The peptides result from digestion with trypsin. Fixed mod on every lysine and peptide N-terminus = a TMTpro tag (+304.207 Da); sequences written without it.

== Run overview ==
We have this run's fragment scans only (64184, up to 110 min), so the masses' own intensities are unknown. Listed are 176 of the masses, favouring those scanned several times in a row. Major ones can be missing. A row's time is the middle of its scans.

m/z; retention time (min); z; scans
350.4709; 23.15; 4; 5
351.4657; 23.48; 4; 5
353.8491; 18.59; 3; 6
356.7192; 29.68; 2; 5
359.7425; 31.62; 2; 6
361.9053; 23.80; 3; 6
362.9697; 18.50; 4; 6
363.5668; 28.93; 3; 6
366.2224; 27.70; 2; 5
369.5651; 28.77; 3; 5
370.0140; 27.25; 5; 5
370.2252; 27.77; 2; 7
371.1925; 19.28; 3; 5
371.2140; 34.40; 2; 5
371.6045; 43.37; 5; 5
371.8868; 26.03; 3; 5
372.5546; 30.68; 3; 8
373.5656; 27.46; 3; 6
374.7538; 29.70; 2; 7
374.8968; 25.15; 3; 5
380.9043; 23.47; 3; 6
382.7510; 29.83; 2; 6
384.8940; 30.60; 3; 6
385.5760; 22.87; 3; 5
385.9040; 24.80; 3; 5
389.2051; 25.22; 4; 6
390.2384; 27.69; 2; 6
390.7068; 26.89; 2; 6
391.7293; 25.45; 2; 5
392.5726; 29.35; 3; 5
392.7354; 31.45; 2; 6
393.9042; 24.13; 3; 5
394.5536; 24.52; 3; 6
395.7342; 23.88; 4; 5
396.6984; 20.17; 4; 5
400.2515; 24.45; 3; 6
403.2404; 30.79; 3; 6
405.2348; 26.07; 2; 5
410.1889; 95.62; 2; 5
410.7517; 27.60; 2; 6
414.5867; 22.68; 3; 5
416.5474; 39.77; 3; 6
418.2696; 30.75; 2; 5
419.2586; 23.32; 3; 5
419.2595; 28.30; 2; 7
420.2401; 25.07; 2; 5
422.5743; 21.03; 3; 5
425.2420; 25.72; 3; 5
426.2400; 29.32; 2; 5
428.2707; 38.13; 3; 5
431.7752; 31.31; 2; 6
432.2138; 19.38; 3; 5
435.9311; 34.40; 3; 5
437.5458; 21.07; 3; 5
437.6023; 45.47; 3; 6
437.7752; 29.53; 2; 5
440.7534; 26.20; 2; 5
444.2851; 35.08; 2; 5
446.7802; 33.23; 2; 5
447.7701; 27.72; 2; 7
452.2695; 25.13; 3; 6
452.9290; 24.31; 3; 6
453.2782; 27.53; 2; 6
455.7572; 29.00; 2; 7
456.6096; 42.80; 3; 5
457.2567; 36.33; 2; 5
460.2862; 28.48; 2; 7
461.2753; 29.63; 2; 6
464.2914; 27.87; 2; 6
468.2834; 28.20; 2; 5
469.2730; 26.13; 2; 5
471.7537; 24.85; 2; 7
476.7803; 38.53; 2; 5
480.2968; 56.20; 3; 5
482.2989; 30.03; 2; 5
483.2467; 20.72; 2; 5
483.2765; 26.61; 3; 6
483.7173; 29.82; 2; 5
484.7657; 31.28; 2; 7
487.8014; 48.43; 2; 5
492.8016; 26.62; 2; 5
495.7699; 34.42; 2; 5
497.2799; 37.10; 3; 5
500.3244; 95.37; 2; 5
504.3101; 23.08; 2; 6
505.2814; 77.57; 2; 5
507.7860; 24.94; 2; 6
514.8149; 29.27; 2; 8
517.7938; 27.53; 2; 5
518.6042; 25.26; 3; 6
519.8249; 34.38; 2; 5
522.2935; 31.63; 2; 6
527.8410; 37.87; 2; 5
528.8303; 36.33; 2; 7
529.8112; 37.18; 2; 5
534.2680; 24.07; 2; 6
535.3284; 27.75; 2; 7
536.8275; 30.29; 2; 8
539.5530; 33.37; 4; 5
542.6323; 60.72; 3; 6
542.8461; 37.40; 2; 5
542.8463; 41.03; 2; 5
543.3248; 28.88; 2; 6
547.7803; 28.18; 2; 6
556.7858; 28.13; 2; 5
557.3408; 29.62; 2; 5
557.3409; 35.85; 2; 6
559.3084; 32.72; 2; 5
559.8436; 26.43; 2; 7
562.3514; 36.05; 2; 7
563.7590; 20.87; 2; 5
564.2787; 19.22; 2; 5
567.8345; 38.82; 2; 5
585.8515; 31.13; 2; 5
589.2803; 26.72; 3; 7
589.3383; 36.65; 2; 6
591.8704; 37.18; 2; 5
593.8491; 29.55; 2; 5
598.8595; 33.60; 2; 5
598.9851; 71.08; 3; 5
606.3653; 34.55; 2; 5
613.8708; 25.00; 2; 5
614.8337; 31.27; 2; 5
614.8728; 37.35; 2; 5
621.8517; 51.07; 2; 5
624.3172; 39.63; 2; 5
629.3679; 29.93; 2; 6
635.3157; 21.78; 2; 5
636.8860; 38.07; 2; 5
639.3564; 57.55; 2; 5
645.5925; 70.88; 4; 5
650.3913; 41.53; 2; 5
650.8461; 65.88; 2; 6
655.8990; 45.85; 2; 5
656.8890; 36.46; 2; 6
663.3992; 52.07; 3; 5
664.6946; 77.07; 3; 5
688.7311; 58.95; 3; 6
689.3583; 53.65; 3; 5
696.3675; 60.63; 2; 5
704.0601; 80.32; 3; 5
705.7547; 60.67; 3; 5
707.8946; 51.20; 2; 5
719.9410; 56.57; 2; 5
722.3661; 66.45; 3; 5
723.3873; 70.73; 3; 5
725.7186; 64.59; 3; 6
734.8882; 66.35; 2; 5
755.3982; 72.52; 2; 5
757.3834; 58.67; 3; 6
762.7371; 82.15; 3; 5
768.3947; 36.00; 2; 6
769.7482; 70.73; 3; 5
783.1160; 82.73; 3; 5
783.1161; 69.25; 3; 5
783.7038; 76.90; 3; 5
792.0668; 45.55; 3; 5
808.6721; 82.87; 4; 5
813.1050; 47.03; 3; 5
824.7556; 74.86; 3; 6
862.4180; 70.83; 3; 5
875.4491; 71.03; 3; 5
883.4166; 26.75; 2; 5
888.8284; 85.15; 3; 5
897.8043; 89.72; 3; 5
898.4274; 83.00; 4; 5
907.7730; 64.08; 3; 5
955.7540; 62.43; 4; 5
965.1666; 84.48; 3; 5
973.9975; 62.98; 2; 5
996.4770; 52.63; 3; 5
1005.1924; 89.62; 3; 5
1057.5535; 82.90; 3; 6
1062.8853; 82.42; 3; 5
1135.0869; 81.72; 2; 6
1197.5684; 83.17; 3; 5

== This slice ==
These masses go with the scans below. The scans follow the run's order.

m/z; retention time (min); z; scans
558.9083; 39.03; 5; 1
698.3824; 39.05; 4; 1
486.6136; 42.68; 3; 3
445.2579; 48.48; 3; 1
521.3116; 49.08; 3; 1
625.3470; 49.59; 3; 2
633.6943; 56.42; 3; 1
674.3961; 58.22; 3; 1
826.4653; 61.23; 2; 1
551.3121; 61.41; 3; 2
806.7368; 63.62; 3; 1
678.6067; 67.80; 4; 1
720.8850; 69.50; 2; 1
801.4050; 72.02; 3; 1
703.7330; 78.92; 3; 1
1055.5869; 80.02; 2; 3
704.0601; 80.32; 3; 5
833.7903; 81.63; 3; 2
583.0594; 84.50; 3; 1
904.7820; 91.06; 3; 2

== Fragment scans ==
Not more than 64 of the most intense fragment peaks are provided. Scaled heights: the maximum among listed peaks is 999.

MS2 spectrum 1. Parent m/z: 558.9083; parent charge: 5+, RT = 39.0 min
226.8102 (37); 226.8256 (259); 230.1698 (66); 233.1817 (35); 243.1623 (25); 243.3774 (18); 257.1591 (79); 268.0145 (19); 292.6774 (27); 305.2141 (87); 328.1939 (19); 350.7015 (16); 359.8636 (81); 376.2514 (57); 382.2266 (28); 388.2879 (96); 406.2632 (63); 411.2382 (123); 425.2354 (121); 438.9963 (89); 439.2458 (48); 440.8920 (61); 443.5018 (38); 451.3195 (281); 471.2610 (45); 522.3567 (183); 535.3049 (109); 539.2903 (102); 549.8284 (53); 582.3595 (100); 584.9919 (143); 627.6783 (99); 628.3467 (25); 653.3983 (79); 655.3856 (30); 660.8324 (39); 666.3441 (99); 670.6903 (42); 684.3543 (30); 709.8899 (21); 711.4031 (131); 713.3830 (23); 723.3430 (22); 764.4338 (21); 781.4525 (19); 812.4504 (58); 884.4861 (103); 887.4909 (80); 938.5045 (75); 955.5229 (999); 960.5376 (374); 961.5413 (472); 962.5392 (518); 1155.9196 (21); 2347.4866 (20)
First choice: AHAAGHIDQDKQEQMAK
Probability correct: 99%
Alternatives: -
Fragment ions:
ion	m/z
y(1)	451.3195
y(2)	522.3567
y(3)	653.3983
y(4)	781.4525
b(1)	376.2514
b(2)²⁺	257.1591
b(3)²⁺	292.6774
b(4)	655.3856
b(4)²⁺	328.1939
b(6)²⁺	425.2354
b(7)	962.5392
b(8)²⁺	539.2903
b(8)³⁺	359.8636
b(10)²⁺	660.8324
b(10)³⁺	440.8920
b(11)³⁺	584.9919
b(12)³⁺	627.6783
b(13)³⁺	670.6903
b(14)³⁺	713.3830
y(4)-NH3	764.4338
cleaved tag	305.2141

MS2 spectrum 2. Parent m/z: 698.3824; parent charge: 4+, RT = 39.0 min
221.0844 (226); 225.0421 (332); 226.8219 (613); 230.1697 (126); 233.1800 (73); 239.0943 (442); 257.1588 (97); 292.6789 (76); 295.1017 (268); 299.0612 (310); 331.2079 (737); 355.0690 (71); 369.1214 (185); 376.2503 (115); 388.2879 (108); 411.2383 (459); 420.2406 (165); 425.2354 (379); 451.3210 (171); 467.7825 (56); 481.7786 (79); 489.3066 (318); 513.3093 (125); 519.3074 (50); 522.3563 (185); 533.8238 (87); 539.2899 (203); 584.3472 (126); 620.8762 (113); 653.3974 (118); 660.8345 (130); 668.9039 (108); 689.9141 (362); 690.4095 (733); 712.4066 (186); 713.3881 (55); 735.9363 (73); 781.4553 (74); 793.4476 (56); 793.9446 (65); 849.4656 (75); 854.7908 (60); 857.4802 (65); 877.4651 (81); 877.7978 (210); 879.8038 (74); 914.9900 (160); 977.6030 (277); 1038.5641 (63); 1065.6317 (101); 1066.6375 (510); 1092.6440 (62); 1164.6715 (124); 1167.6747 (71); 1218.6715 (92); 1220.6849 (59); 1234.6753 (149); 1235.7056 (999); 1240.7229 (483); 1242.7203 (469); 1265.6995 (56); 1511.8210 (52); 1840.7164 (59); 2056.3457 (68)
The same neutral mass as scan 1, at another charge and at about the same time. The peaks in common include scan 1's b(6)²⁺, b(8)²⁺, b(10)²⁺, b(14)³⁺, y(1), y(2), y(3) and y(4).
First choice: AHAAGHIDQDKQEQMAK
Probability correct: 99%
Alternatives: -
Fragment ions:
ion	m/z
y(1)	451.3210
y(2)	522.3563
y(3)	653.3974
y(4)	781.4553
y(6)	1038.5641
y(7)²⁺	735.9363
y(8)²⁺	793.4476
y(9)²⁺	857.4802
y(10)²⁺	914.9900
b(1)	376.2503
b(2)	513.3093
b(2)²⁺	257.1588
b(3)	584.3472
b(3)²⁺	292.6789
b(5)	712.4066
b(6)	849.4656
b(6)²⁺	425.2354
b(7)²⁺	481.7786
b(8)²⁺	539.2899
b(10)²⁺	660.8345
b(14)³⁺	713.3881
internal KQE	690.4095
y(8)²⁺+i	793.9446

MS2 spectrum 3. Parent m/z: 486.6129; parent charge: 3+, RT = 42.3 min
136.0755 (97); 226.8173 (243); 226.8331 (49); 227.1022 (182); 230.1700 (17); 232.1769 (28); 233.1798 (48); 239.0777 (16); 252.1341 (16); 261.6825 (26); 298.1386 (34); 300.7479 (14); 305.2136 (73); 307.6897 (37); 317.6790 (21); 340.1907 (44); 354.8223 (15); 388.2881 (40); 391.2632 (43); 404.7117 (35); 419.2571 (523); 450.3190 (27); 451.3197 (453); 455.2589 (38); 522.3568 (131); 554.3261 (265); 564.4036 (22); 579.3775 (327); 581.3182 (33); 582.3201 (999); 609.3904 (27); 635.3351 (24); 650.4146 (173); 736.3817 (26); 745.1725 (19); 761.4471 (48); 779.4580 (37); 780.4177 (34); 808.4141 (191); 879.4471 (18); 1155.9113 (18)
First choice: NYPEAGAK
Probability correct: 99%
Alternatives: -
Fragment ions:
ion	m/z
y(1)	451.3197
y(2)	522.3568
y(2)²⁺	261.6825
y(3)	579.3775
y(4)	650.4146
y(5)	779.4580
b(1)	419.2571
b(2)	582.3201
b(4)	808.4141
b(5)	879.4471
y(5)-H2O	761.4471
a(1)	391.2632
a(2)	554.3261
a(4)	780.4177
internal PE	227.1022
internal PEA	298.1386
imm. Y	136.0755
cleaved tag	305.2136

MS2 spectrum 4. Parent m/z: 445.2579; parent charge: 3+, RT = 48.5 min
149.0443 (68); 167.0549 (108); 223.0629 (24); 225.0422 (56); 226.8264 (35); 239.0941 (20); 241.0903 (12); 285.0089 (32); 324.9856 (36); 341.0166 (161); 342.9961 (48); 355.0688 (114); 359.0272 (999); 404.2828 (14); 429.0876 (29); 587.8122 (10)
First choice: EMLPEVRR
Probability correct: 60%
Alternatives: -
Fragment ions: nothing assigned

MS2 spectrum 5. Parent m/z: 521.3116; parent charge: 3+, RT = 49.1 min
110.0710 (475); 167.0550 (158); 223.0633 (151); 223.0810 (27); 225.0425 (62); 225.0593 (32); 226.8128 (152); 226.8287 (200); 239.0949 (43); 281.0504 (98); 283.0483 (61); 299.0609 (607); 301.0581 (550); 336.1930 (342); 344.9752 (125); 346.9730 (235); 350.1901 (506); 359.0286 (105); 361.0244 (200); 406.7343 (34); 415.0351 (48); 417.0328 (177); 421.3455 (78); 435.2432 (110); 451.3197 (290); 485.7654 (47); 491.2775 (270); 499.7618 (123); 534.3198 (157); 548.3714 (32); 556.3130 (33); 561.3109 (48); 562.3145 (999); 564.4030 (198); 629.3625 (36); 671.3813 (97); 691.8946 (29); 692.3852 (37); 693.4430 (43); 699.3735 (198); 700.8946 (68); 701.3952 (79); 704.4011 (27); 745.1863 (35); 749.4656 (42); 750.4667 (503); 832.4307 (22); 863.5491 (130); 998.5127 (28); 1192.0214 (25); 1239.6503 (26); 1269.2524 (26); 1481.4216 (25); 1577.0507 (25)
First choice: GEAHIGELK
Probability correct: 99%
Alternatives: -
Fragment ions:
ion	m/z
y(1)	451.3197
y(2)	564.4030
y(3)	693.4430
y(4)	750.4667
y(5)	863.5491
b(2)	491.2775
b(3)	562.3145
b(4)	699.3735
b(4)²⁺	350.1901
b(5)²⁺	406.7343
b(6)²⁺	435.2432
b(7)	998.5127
b(7)²⁺	499.7618
a(3)	534.3198
a(4)	671.3813
imm. H	110.0710

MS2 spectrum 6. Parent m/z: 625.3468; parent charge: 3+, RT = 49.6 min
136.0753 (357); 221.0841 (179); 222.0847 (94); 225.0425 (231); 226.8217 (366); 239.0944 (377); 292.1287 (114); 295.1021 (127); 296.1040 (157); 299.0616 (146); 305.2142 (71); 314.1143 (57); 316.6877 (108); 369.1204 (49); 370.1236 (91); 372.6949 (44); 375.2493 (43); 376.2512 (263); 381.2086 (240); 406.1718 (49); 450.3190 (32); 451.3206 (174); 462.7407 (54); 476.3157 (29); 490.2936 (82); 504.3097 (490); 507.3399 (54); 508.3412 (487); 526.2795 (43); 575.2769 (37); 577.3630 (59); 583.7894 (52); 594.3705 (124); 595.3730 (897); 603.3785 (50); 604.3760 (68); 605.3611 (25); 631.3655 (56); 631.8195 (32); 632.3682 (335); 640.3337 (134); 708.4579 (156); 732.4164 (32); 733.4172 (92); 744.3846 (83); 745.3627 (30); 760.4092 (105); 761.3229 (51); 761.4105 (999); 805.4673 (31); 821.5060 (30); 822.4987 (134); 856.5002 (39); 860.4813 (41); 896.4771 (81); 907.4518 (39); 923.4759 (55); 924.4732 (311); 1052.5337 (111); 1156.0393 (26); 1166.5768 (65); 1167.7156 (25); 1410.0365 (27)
First choice: AQQEYQNLSGK
Probability correct: 99%
Alternatives: -
Fragment ions:
ion	m/z
y(1)	451.3206
y(2)	508.3412
y(3)	595.3730
y(4)	708.4579
y(5)	822.4987
b(1)	376.2512
b(2)	504.3097
b(3)	632.3682
b(4)	761.4105
b(5)	924.4732
b(6)	1052.5337
b(7)	1166.5768
y(3)-H2O	577.3630
y(5)-NH3	805.4673
b(4)-NH3	744.3846
b(5)-NH3	907.4518
a(2)	476.3157
a(3)	604.3760
a(4)	733.4172
a(5)	896.4771
internal YQ	292.1287
internal YQN	406.1718
imm. Y	136.0753
cleaved tag	305.2142

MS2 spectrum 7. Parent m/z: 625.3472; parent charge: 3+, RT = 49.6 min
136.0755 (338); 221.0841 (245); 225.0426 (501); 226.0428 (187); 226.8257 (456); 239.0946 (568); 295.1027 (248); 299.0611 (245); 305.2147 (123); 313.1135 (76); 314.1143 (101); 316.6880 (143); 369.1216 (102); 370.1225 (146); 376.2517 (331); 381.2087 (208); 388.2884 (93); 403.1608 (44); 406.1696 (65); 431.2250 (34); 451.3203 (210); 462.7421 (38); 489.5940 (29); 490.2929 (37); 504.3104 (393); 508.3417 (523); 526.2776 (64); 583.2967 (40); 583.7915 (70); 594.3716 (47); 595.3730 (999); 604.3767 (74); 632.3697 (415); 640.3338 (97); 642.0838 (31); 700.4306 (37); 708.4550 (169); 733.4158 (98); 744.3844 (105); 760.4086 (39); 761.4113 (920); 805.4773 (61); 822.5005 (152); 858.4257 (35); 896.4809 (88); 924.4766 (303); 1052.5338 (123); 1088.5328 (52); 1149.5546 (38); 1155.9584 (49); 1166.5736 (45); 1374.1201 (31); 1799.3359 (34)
The same precursor as scan 6 and at about the same time. Recurring here: that scan's b(5), b(6), b(7), y(1), y(2), y(3), y(4) and y(5).
First choice: AQQEYQNLSGK
Probability correct: 99%
Alternatives: -
Fragment ions:
ion	m/z
y(1)	451.3203
y(2)	508.3417
y(3)	595.3730
y(4)	708.4550
y(5)	822.5005
b(1)	376.2517
b(2)	504.3104
b(3)	632.3697
b(4)	761.4113
b(5)	924.4766
b(6)	1052.5338
b(7)	1166.5736
y(5)-NH3	805.4773
b(4)-NH3	744.3844
b(7)-NH3	1149.5546
a(3)	604.3767
a(4)	733.4158
a(5)	896.4809
internal YQN	406.1696
imm. Y	136.0755
cleaved tag	305.2147

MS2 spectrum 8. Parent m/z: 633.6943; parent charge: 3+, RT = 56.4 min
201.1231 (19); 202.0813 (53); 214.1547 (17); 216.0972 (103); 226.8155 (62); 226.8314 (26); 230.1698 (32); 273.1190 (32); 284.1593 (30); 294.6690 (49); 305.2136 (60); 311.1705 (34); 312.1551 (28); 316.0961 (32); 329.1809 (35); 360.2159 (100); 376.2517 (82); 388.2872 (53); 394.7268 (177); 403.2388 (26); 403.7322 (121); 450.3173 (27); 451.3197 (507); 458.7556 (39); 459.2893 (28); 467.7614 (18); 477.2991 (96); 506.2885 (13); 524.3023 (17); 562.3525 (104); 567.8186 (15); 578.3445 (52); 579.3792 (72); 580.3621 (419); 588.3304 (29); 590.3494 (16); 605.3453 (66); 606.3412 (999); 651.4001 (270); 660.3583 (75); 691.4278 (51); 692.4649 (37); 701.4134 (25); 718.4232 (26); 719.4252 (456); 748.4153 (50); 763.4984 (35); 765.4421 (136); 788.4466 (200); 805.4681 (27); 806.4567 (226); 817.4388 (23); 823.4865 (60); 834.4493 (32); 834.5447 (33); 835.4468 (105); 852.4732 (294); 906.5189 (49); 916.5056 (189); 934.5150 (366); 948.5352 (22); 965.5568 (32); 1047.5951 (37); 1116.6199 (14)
First choice: ATEISQISNAEK
Probability correct: 99%
Alternatives: -
Fragment ions:
ion	m/z
y(1)	451.3197
y(2)	580.3621
y(3)	651.4001
y(4)	765.4421
y(5)	852.4732
y(6)	965.5568
b(1)	376.2517
b(2)	477.2991
b(3)	606.3412
b(4)	719.4252
b(5)	806.4567
b(6)	934.5150
b(7)	1047.5951
y(2)-H2O	562.3525
y(4)-NH3	748.4153
y(5)-NH3	835.4468
y(6)-NH3	948.5352
b(2)-H2O	459.2893
b(3)-H2O	588.3304
b(4)-H2O	701.4134
b(5)-H2O	788.4466
b(6)-H2O	916.5056
b(8)-H2O	1116.6199
a(3)	578.3445
a(4)	691.4278
a(6)	906.5189
internal IS	201.1231
internal SN	202.0813
internal SQ	216.0972
internal SNA	273.1190
internal ISQ-H2O	311.1705
internal ISQ	329.1809
cleaved tag	305.2136

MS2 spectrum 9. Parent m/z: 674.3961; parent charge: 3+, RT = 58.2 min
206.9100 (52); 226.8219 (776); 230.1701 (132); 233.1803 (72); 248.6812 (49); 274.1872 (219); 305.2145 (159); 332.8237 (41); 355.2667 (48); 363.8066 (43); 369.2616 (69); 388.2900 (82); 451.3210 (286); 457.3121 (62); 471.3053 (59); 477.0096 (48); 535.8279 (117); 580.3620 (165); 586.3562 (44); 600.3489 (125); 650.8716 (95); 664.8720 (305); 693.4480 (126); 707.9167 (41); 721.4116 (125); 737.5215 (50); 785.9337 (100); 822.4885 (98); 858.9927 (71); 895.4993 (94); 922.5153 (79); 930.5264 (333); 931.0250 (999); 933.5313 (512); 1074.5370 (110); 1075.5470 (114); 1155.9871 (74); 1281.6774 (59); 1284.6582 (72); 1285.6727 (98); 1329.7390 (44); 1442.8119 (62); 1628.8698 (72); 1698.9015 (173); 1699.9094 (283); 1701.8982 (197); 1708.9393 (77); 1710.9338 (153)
First choice: KGFEEEIEK
Probability correct: 99%
Alternatives: -
Fragment ions:
ion	m/z
y(1)	451.3210
y(2)	580.3620
y(3)	693.4480
y(4)	822.4885
y(8)	1284.6582
b(1)	737.5215
b(1)²⁺	369.2616
b(3)²⁺	471.3053
b(4)²⁺	535.8279
b(5)²⁺	600.3489
b(6)²⁺	664.8720
b(7)²⁺	721.4116
b(8)²⁺	785.9337
cleaved tag	305.2145
y(8)+i	1285.6727

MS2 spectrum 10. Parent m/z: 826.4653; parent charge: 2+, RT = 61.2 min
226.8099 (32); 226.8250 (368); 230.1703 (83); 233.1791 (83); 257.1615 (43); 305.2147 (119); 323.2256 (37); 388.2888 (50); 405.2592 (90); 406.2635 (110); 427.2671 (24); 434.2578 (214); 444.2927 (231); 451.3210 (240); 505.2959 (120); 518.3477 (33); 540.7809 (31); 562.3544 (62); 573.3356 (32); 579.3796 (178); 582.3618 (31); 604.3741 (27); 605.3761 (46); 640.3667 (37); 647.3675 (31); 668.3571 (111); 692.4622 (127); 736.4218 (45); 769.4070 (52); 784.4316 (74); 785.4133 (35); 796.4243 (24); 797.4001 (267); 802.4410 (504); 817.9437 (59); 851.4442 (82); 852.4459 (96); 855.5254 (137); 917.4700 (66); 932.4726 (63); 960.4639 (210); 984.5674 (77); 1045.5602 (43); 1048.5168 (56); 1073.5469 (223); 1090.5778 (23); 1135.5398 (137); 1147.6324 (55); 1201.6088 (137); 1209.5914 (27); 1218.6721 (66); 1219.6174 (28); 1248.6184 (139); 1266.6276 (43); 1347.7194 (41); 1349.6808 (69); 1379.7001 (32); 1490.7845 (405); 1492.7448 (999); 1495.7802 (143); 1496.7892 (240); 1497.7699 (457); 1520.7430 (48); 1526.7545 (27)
First choice: EAYEYLQK
Probability correct: 99%
Alternatives: -
Fragment ions:
ion	m/z
y(1)	451.3210
y(2)	579.3796
y(3)	692.4622
y(4)	855.5254
y(5)	984.5674
y(6)	1147.6324
y(7)	1218.6721
b(1)	434.2578
b(2)	505.2959
b(3)	668.3571
b(4)	797.4001
b(5)	960.4639
b(6)	1073.5469
b(7)	1201.6088
y(2)-NH3	562.3544
a(1)	406.2635
a(3)	640.3667
a(4)	769.4070
a(5)	932.4726
a(6)	1045.5602
parent-NH3²⁺	817.9437
cleaved tag	305.2147
Looks chimeric with: TISMDQTEGLVR/2 at m/z 827.44, with y(4) 444.2927, y(5) 573.3356, y(7) 802.4410, b(5) 852.4459, y(8) 917.4700, y(9) 1048.5168, y(10) 1135.5398, y(11) 1248.6184

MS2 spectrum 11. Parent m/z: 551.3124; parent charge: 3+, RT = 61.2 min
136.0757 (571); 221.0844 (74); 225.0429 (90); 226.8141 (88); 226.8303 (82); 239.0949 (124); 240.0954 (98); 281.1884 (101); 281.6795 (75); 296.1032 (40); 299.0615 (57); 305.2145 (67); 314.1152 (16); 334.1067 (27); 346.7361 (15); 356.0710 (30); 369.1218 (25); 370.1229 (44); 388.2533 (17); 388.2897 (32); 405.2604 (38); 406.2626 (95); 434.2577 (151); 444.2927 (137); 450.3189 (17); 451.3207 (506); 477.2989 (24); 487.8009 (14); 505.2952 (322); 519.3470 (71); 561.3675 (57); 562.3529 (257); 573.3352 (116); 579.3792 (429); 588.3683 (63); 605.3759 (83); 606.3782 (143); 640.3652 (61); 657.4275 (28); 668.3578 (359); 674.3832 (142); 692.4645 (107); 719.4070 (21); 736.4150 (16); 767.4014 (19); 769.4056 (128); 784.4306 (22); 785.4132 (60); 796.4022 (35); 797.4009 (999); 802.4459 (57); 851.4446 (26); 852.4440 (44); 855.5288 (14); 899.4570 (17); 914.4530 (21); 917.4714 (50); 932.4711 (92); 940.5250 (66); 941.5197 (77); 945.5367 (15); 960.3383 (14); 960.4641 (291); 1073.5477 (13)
The same neutral mass as scan 10, in a different charge state and at about the same time. Shared peaks include scan 10's b(3), b(4), b(5), b(6), y(1), y(2), y(3) and y(4).
First choice: EAYEYLQK
Probability correct: 99%
Alternatives: -
Fragment ions:
ion	m/z
y(1)	451.3207
y(2)	579.3792
y(3)	692.4645
y(3)²⁺	346.7361
y(4)	855.5288
b(1)	434.2577
b(2)	505.2952
b(3)	668.3578
b(4)	797.4009
b(5)	960.4641
b(6)	1073.5477
y(2)-H2O	561.3675
y(2)-NH3	562.3529
y(2)-NH3²⁺	281.6795
a(1)	406.2626
a(2)	477.2989
a(3)	640.3652
a(4)	769.4056
a(5)	932.4711
imm. Y	136.0757
cleaved tag	305.2145

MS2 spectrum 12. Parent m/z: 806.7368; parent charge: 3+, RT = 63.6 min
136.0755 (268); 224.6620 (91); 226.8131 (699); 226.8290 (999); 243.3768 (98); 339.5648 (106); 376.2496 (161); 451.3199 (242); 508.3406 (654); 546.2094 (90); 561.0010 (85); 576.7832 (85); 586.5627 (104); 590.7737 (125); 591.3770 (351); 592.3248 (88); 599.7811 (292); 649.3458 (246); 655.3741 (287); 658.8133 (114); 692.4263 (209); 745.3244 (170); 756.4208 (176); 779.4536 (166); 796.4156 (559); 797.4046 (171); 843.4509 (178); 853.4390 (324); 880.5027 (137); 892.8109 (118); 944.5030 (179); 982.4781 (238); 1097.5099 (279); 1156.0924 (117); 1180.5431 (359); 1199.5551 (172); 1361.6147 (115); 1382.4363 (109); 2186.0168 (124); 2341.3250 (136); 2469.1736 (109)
First choice: ASEGFGEDTYLTSTM(ox)GK
Probability correct: 99%
Alternatives: -
Fragment ions:
ion	m/z
y(1)	451.3199
y(2)	508.3406
y(3)	655.3741
y(4)	756.4208
y(5)	843.4509
y(6)	944.5030
b(1)	376.2496
b(3)	592.3248
b(4)	649.3458
b(5)	796.4156
b(6)	853.4390
b(7)	982.4781
b(8)	1097.5099
b(10)	1361.6147
y(3)-CH4SO	591.3770
y(4)-CH4SO	692.4263
y(5)-CH4SO	779.4536
y(6)-CH4SO	880.5027
b(9)-H2O	1180.5431
imm. Y	136.0755

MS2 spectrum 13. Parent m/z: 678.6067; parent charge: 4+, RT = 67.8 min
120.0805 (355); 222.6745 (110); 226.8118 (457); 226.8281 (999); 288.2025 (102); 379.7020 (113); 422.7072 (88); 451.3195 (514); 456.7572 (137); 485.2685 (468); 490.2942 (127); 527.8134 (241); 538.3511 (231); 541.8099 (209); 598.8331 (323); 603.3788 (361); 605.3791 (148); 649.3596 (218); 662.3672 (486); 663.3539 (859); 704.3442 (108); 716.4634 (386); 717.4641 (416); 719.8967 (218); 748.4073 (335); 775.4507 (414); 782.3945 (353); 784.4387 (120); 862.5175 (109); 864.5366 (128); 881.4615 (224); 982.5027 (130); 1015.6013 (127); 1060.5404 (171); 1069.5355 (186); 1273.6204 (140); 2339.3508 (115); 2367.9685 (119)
First choice: EVELHGINEIGFSTVNNHEIR
Probability correct: 99%
Alternatives: -
Fragment ions:
ion	m/z
y(2)	288.2025
y(6)	782.3945
y(7)	881.4615
y(8)	982.5027
y(9)	1069.5355
y(11)	1273.6204
b(3)	662.3672
b(4)	775.4507
b(5)²⁺	456.7572
b(6)²⁺	485.2685
b(7)²⁺	541.8099
b(8)²⁺	598.8331
b(9)²⁺	663.3539
b(10)²⁺	719.8967
b(11)²⁺	748.4073
imm. F	120.0805

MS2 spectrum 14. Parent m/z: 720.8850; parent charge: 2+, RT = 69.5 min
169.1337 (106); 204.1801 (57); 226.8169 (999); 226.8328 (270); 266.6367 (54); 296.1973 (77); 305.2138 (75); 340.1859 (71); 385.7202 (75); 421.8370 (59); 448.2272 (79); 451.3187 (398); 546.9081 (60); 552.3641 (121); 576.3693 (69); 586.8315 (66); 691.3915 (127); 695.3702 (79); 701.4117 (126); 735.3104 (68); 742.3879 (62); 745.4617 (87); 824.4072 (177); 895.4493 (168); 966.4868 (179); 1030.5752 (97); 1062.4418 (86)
First choice: no reliable match

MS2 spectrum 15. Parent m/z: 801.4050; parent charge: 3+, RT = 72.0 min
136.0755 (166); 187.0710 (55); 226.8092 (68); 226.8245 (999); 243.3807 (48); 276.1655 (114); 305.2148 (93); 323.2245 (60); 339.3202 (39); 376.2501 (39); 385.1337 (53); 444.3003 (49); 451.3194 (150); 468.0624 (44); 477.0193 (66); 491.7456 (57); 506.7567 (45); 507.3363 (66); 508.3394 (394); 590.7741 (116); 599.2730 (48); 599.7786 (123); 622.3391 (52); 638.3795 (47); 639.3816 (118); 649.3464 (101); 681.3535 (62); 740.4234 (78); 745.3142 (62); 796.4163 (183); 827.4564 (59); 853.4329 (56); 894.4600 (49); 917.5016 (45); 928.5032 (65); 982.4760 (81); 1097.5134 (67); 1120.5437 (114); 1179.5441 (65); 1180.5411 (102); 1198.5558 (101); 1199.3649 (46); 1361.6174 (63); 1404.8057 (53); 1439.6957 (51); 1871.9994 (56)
Against scan 12, the neutral mass is about 16.00 Da lighter. Shared peaks include that scan's b(4), b(5), b(6), b(7), b(8), b(10), y(1) and y(2). Moved by the same mass: scan 12's y(3) to 639.3816, y(4) to 740.4234, y(5) to 827.4564, y(6) to 928.5032.
First choice: ASEGFGEDTYLTSTMGK
Probability correct: 99%
Alternatives: -
Fragment ions:
ion	m/z
y(1)	451.3194
y(2)	508.3394
y(3)	639.3816
y(4)	740.4234
y(5)	827.4564
y(6)	928.5032
b(1)	376.2501
b(4)	649.3464
b(5)	796.4163
b(6)	853.4329
b(7)	982.4760
b(8)	1097.5134
b(9)	1198.5558
b(10)	1361.6174
b(9)-H2O	1180.5411
imm. Y	136.0755
cleaved tag	305.2148

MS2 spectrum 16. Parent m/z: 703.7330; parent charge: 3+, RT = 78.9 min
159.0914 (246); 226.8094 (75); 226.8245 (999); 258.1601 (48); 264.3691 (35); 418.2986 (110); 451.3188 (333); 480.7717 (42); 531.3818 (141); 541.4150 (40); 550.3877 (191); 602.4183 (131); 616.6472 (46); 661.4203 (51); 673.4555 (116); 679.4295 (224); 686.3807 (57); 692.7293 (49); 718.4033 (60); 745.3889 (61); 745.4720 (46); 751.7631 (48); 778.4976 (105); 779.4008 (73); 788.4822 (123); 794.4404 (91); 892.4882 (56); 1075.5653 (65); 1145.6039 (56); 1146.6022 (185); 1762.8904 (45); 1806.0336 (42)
First choice: IIAADNGDAWVEVK
Probability correct: 99%
Alternatives: -
Fragment ions:
ion	m/z
y(1)	451.3188
y(2)	550.3877
y(3)	679.4295
y(4)	778.4976
b(1)	418.2986
b(2)	531.3818
b(3)	602.4183
b(4)	673.4555
b(5)	788.4822
b(9)	1145.6039
y(3)-H2O	661.4203
y(11)-H2O²⁺	745.3889
imm. W	159.0914

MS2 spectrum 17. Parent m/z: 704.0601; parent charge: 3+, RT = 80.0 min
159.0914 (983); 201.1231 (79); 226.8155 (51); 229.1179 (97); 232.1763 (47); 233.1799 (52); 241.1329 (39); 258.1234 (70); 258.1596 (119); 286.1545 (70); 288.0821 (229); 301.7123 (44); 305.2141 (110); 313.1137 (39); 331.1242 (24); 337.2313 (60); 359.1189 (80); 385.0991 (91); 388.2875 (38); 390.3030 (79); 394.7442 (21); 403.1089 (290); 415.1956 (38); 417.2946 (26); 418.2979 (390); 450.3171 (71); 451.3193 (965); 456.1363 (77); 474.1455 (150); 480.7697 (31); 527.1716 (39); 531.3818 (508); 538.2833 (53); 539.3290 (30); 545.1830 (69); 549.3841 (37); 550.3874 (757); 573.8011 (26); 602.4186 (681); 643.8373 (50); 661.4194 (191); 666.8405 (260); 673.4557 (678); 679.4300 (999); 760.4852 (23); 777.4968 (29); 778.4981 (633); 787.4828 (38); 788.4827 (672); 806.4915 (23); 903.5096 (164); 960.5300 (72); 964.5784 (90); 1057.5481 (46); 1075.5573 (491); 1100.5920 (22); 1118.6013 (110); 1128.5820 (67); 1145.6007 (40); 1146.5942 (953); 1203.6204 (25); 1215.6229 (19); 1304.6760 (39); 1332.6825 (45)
Relative to scan 16, the neutral mass is about 0.98 Da heavier. The peaks in common include that scan's b(2), b(3), b(4), b(5), y(1), y(2), y(3) and y(4). Moved by the same mass: that scan's b(9) to 1146.5942.
First choice: IIAADN(deam)GDAWVEVK
Probability correct: 99%
Alternatives: -
Fragment ions:
ion	m/z
y(1)	451.3193
y(2)	550.3874
y(3)	679.4300
y(4)	778.4981
y(5)	964.5784
b(1)	418.2979
b(2)	531.3818
b(3)	602.4186
b(4)	673.4557
b(5)	788.4827
b(6)	903.5096
b(7)	960.5300
b(8)	1075.5573
b(9)	1146.5942
b(10)	1332.6825
y(3)-H2O	661.4194
y(4)-H2O	760.4852
y(9)-H2O	1304.6760
b(8)-H2O	1057.5481
b(9)-H2O	1128.5820
a(1)	390.3030
a(9)	1118.6013
internal VE-CO	201.1231
internal VE	229.1179
internal AW	258.1234
internal WV-CO	258.1596
internal WV	286.1545
internal DN(deam)G	288.0821
internal ADN(deam)G	359.1189
internal DN(deam)GD	403.1089
internal WVE	415.1956
imm. W	159.0914
cleaved tag	305.2141

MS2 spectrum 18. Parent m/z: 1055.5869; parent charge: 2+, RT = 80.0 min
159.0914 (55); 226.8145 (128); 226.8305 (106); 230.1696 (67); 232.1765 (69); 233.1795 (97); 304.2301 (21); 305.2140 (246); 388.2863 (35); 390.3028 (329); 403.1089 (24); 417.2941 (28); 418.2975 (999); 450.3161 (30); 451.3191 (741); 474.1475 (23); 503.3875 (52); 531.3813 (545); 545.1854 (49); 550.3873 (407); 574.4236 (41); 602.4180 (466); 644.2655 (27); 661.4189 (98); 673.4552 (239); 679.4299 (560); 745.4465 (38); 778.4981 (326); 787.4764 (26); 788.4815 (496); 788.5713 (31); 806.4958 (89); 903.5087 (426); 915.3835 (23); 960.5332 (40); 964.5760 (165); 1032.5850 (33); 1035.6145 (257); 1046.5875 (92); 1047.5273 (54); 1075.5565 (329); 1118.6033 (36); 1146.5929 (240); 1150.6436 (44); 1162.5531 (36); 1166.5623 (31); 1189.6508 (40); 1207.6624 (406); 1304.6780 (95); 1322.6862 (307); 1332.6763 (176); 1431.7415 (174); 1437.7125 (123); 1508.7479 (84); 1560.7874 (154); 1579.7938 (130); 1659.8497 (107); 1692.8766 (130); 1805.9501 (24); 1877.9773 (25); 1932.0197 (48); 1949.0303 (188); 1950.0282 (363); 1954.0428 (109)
Same neutral mass as scan 17, at another charge and at about the same time. Recurring here: scan 17's b(8), b(9), b(10), y(1), y(2), y(3), y(4) and y(5).
First choice: IIAADN(deam)GDAWVEVK
Probability correct: 99%
Alternatives: -
Fragment ions:
ion	m/z
y(1)	451.3191
y(2)	550.3873
y(3)	679.4299
y(4)	778.4981
y(5)	964.5760
y(6)	1035.6145
y(7)	1150.6436
y(8)	1207.6624
y(9)	1322.6862
y(10)	1437.7125
y(11)	1508.7479
y(12)	1579.7938
y(13)	1692.8766
b(1)	418.2975
b(2)	531.3813
b(3)	602.4180
b(4)	673.4552
b(5)	788.4815
b(6)	903.5087
b(7)	960.5332
b(8)	1075.5565
b(9)	1146.5929
b(10)	1332.6763
b(11)	1431.7415
b(12)	1560.7874
b(13)	1659.8497
y(3)-H2O	661.4189
y(8)-H2O	1189.6508
y(9)-H2O	1304.6780
a(1)	390.3028
a(2)	503.3875
a(3)	574.4236
a(9)	1118.6033
parent-H2O²⁺	1046.5875
internal DN(deam)GD	403.1089
imm. W	159.0914
cleaved tag	305.2140

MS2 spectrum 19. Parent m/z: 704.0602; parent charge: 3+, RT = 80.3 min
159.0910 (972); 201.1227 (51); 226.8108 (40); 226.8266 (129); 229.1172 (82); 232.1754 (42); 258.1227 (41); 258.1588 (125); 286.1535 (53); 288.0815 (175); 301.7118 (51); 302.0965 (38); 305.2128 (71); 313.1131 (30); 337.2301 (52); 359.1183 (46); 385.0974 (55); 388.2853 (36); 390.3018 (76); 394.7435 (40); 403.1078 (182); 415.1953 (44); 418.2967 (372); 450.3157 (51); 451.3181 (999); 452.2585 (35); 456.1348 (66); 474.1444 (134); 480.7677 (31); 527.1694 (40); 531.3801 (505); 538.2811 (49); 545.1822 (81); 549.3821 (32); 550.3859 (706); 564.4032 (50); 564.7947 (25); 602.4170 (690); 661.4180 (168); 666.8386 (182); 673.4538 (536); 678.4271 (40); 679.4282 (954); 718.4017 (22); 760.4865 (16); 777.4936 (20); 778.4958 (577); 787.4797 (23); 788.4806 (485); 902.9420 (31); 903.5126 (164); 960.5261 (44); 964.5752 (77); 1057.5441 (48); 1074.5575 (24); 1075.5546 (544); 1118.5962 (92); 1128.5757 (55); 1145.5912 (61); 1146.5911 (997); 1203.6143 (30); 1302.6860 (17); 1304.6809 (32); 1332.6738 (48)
The same precursor as scan 17 and at about the same time. Recurring here: that scan's b(8), b(9), b(10), y(1), y(2), y(3), y(4) and y(5).
First choice: IIAADN(deam)GDAWVEVK
Probability correct: 99%
Alternatives: -
Fragment ions:
ion	m/z
y(1)	451.3181
y(2)	550.3859
y(3)	679.4282
y(4)	778.4958
y(5)	964.5752
b(1)	418.2967
b(2)	531.3801
b(3)	602.4170
b(4)	673.4538
b(5)	788.4806
b(6)	903.5126
b(7)	960.5261
b(8)	1075.5546
b(9)	1146.5911
b(10)	1332.6738
y(3)-H2O	661.4180
y(4)-H2O	760.4865
y(9)-H2O	1304.6809
b(8)-H2O	1057.5441
b(9)-H2O	1128.5757
a(1)	390.3018
a(9)	1118.5962
internal VE-CO	201.1227
internal VE	229.1172
internal AW	258.1227
internal WV-CO	258.1588
internal WV	286.1535
internal DN(deam)G	288.0815
internal ADN(deam)	302.0965
internal ADN(deam)G	359.1183
internal DN(deam)GD	403.1078
internal WVE	415.1953
imm. W	159.0910
cleaved tag	305.2128

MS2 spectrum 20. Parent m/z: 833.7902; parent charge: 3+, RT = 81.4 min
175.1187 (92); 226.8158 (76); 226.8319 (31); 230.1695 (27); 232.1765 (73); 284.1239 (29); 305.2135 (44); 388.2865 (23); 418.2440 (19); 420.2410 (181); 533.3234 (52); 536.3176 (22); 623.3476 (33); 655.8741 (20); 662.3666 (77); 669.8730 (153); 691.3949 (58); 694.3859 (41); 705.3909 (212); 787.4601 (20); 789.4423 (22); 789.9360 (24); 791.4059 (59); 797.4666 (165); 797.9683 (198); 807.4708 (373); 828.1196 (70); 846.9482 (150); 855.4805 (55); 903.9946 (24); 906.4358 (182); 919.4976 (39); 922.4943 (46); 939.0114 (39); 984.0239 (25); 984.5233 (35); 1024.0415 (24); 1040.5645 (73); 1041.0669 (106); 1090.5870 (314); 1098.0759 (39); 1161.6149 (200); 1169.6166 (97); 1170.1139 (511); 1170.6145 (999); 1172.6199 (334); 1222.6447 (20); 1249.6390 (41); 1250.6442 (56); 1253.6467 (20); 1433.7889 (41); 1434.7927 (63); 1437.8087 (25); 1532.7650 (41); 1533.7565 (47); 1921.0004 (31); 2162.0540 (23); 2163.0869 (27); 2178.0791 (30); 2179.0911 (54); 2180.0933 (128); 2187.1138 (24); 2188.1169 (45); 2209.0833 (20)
First choice: DIEEDKAPADLASTFLR
Probability correct: 99%
Alternatives: -
Fragment ions:
ion	m/z
y(1)	175.1187
y(4)	536.3176
y(5)	623.3476
y(6)	694.3859
y(7)	807.4708
y(8)	922.4943
y(10)	1090.5870
y(11)	1161.6149
y(12)²⁺	797.4666
y(14)²⁺	919.4976
y(15)²⁺	984.0239
y(16)²⁺	1040.5645
b(1)	420.2410
b(2)	533.3234
b(3)	662.3666
b(4)	791.4059
b(5)	906.4358
b(6)²⁺	669.8730
b(7)²⁺	705.3909
b(9)²⁺	789.4423
b(10)²⁺	846.9482
b(12)²⁺	939.0114
y(3)-NH3	418.2440
b(14)-H2O²⁺	1024.0415
b(15)-NH3²⁺	1098.0759
parent-NH3³⁺	828.1196
internal PAD	284.1239
cleaved tag	305.2135
y(12)²⁺+i	797.9683
y(15)²⁺+i	984.5233
y(16)²⁺+i	1041.0669

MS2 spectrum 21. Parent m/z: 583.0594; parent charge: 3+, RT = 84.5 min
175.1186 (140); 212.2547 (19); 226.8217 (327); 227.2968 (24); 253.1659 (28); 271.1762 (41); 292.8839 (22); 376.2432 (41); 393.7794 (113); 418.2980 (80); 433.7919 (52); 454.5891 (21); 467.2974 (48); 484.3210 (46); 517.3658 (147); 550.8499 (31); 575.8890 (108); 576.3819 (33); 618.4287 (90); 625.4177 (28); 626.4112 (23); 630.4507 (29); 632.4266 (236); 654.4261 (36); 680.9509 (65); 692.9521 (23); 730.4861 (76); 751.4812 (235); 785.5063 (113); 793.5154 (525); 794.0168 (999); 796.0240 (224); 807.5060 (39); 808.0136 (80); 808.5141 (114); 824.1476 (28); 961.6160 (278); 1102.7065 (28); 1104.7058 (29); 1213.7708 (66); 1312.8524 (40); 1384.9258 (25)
First choice: IVIRPLPGLPVIR
Probability correct: 99%
Alternatives: -
Fragment ions:
ion	m/z
y(1)	175.1186
y(4)	484.3210
y(6)	654.4261
y(7)	751.4812
y(7)²⁺	376.2432
y(9)	961.6160
b(1)	418.2980
b(2)	517.3658
b(3)	630.4507
b(4)²⁺	393.7794
b(8)²⁺	575.8890
b(9)²⁺	632.4266
b(10)²⁺	680.9509
b(11)²⁺	730.4861
y(2)-NH3	271.1762
y(4)-NH3	467.2974
y(10)-NH3²⁺	550.8499
y(11)-NH3	1213.7708
y(12)-NH3	1312.8524
b(5)-NH3²⁺	433.7919

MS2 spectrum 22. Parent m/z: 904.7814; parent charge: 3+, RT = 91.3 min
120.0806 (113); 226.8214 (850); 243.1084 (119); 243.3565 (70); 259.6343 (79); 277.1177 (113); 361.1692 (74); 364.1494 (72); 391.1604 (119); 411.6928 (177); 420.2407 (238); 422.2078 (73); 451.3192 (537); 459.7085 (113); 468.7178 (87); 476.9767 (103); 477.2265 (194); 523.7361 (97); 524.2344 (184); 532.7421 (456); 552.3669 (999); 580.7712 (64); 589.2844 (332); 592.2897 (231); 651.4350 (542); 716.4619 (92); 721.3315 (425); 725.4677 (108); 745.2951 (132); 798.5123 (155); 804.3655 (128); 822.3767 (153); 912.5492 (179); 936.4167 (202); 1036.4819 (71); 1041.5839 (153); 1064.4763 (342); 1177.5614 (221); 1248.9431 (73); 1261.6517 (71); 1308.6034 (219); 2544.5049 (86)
First choice: N(deam)GDETNQLMSEFENFVTK
Probability correct: 99%
Alternatives: -
Fragment ions:
ion	m/z
y(1)	451.3192
y(2)	552.3669
y(3)	651.4350
y(4)	798.5123
y(5)	912.5492
y(6)	1041.5839
b(1)	420.2407
b(3)	592.2897
b(4)	721.3315
b(5)	822.3767
b(6)	936.4167
b(7)	1064.4763
b(8)	1177.5614
b(9)	1308.6034
b(5)-H2O	804.3655
a(7)	1036.4819
internal NQ	243.1084
internal EF	277.1177
internal SEF	364.1494
internal FEN	391.1604
imm. F	120.0806

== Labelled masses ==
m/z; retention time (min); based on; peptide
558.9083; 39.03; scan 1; AHAAGHIDQDKQEQMAK
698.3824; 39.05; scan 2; AHAAGHIDQDKQEQMAK
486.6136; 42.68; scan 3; NYPEAGAK
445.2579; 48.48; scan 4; EMLPEVRR (uncertain)
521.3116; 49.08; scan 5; GEAHIGELK
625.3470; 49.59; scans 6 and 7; AQQEYQNLSGK
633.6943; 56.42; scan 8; ATEISQISNAEK
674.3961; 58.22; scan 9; KGFEEEIEK
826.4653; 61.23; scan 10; EAYEYLQK
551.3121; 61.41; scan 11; EAYEYLQK
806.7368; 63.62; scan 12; ASEGFGEDTYLTSTM(ox)GK
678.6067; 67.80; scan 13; EVELHGINEIGFSTVNNHEIR
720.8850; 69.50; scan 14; unassigned
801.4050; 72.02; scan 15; ASEGFGEDTYLTSTMGK
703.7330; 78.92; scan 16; IIAADNGDAWVEVK
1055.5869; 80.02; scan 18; IIAADN(deam)GDAWVEVK
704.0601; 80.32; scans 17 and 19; IIAADN(deam)GDAWVEVK
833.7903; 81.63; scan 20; DIEEDKAPADLASTFLR
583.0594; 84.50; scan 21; IVIRPLPGLPVIR
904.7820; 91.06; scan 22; N(deam)GDETNQLMSEFENFVTK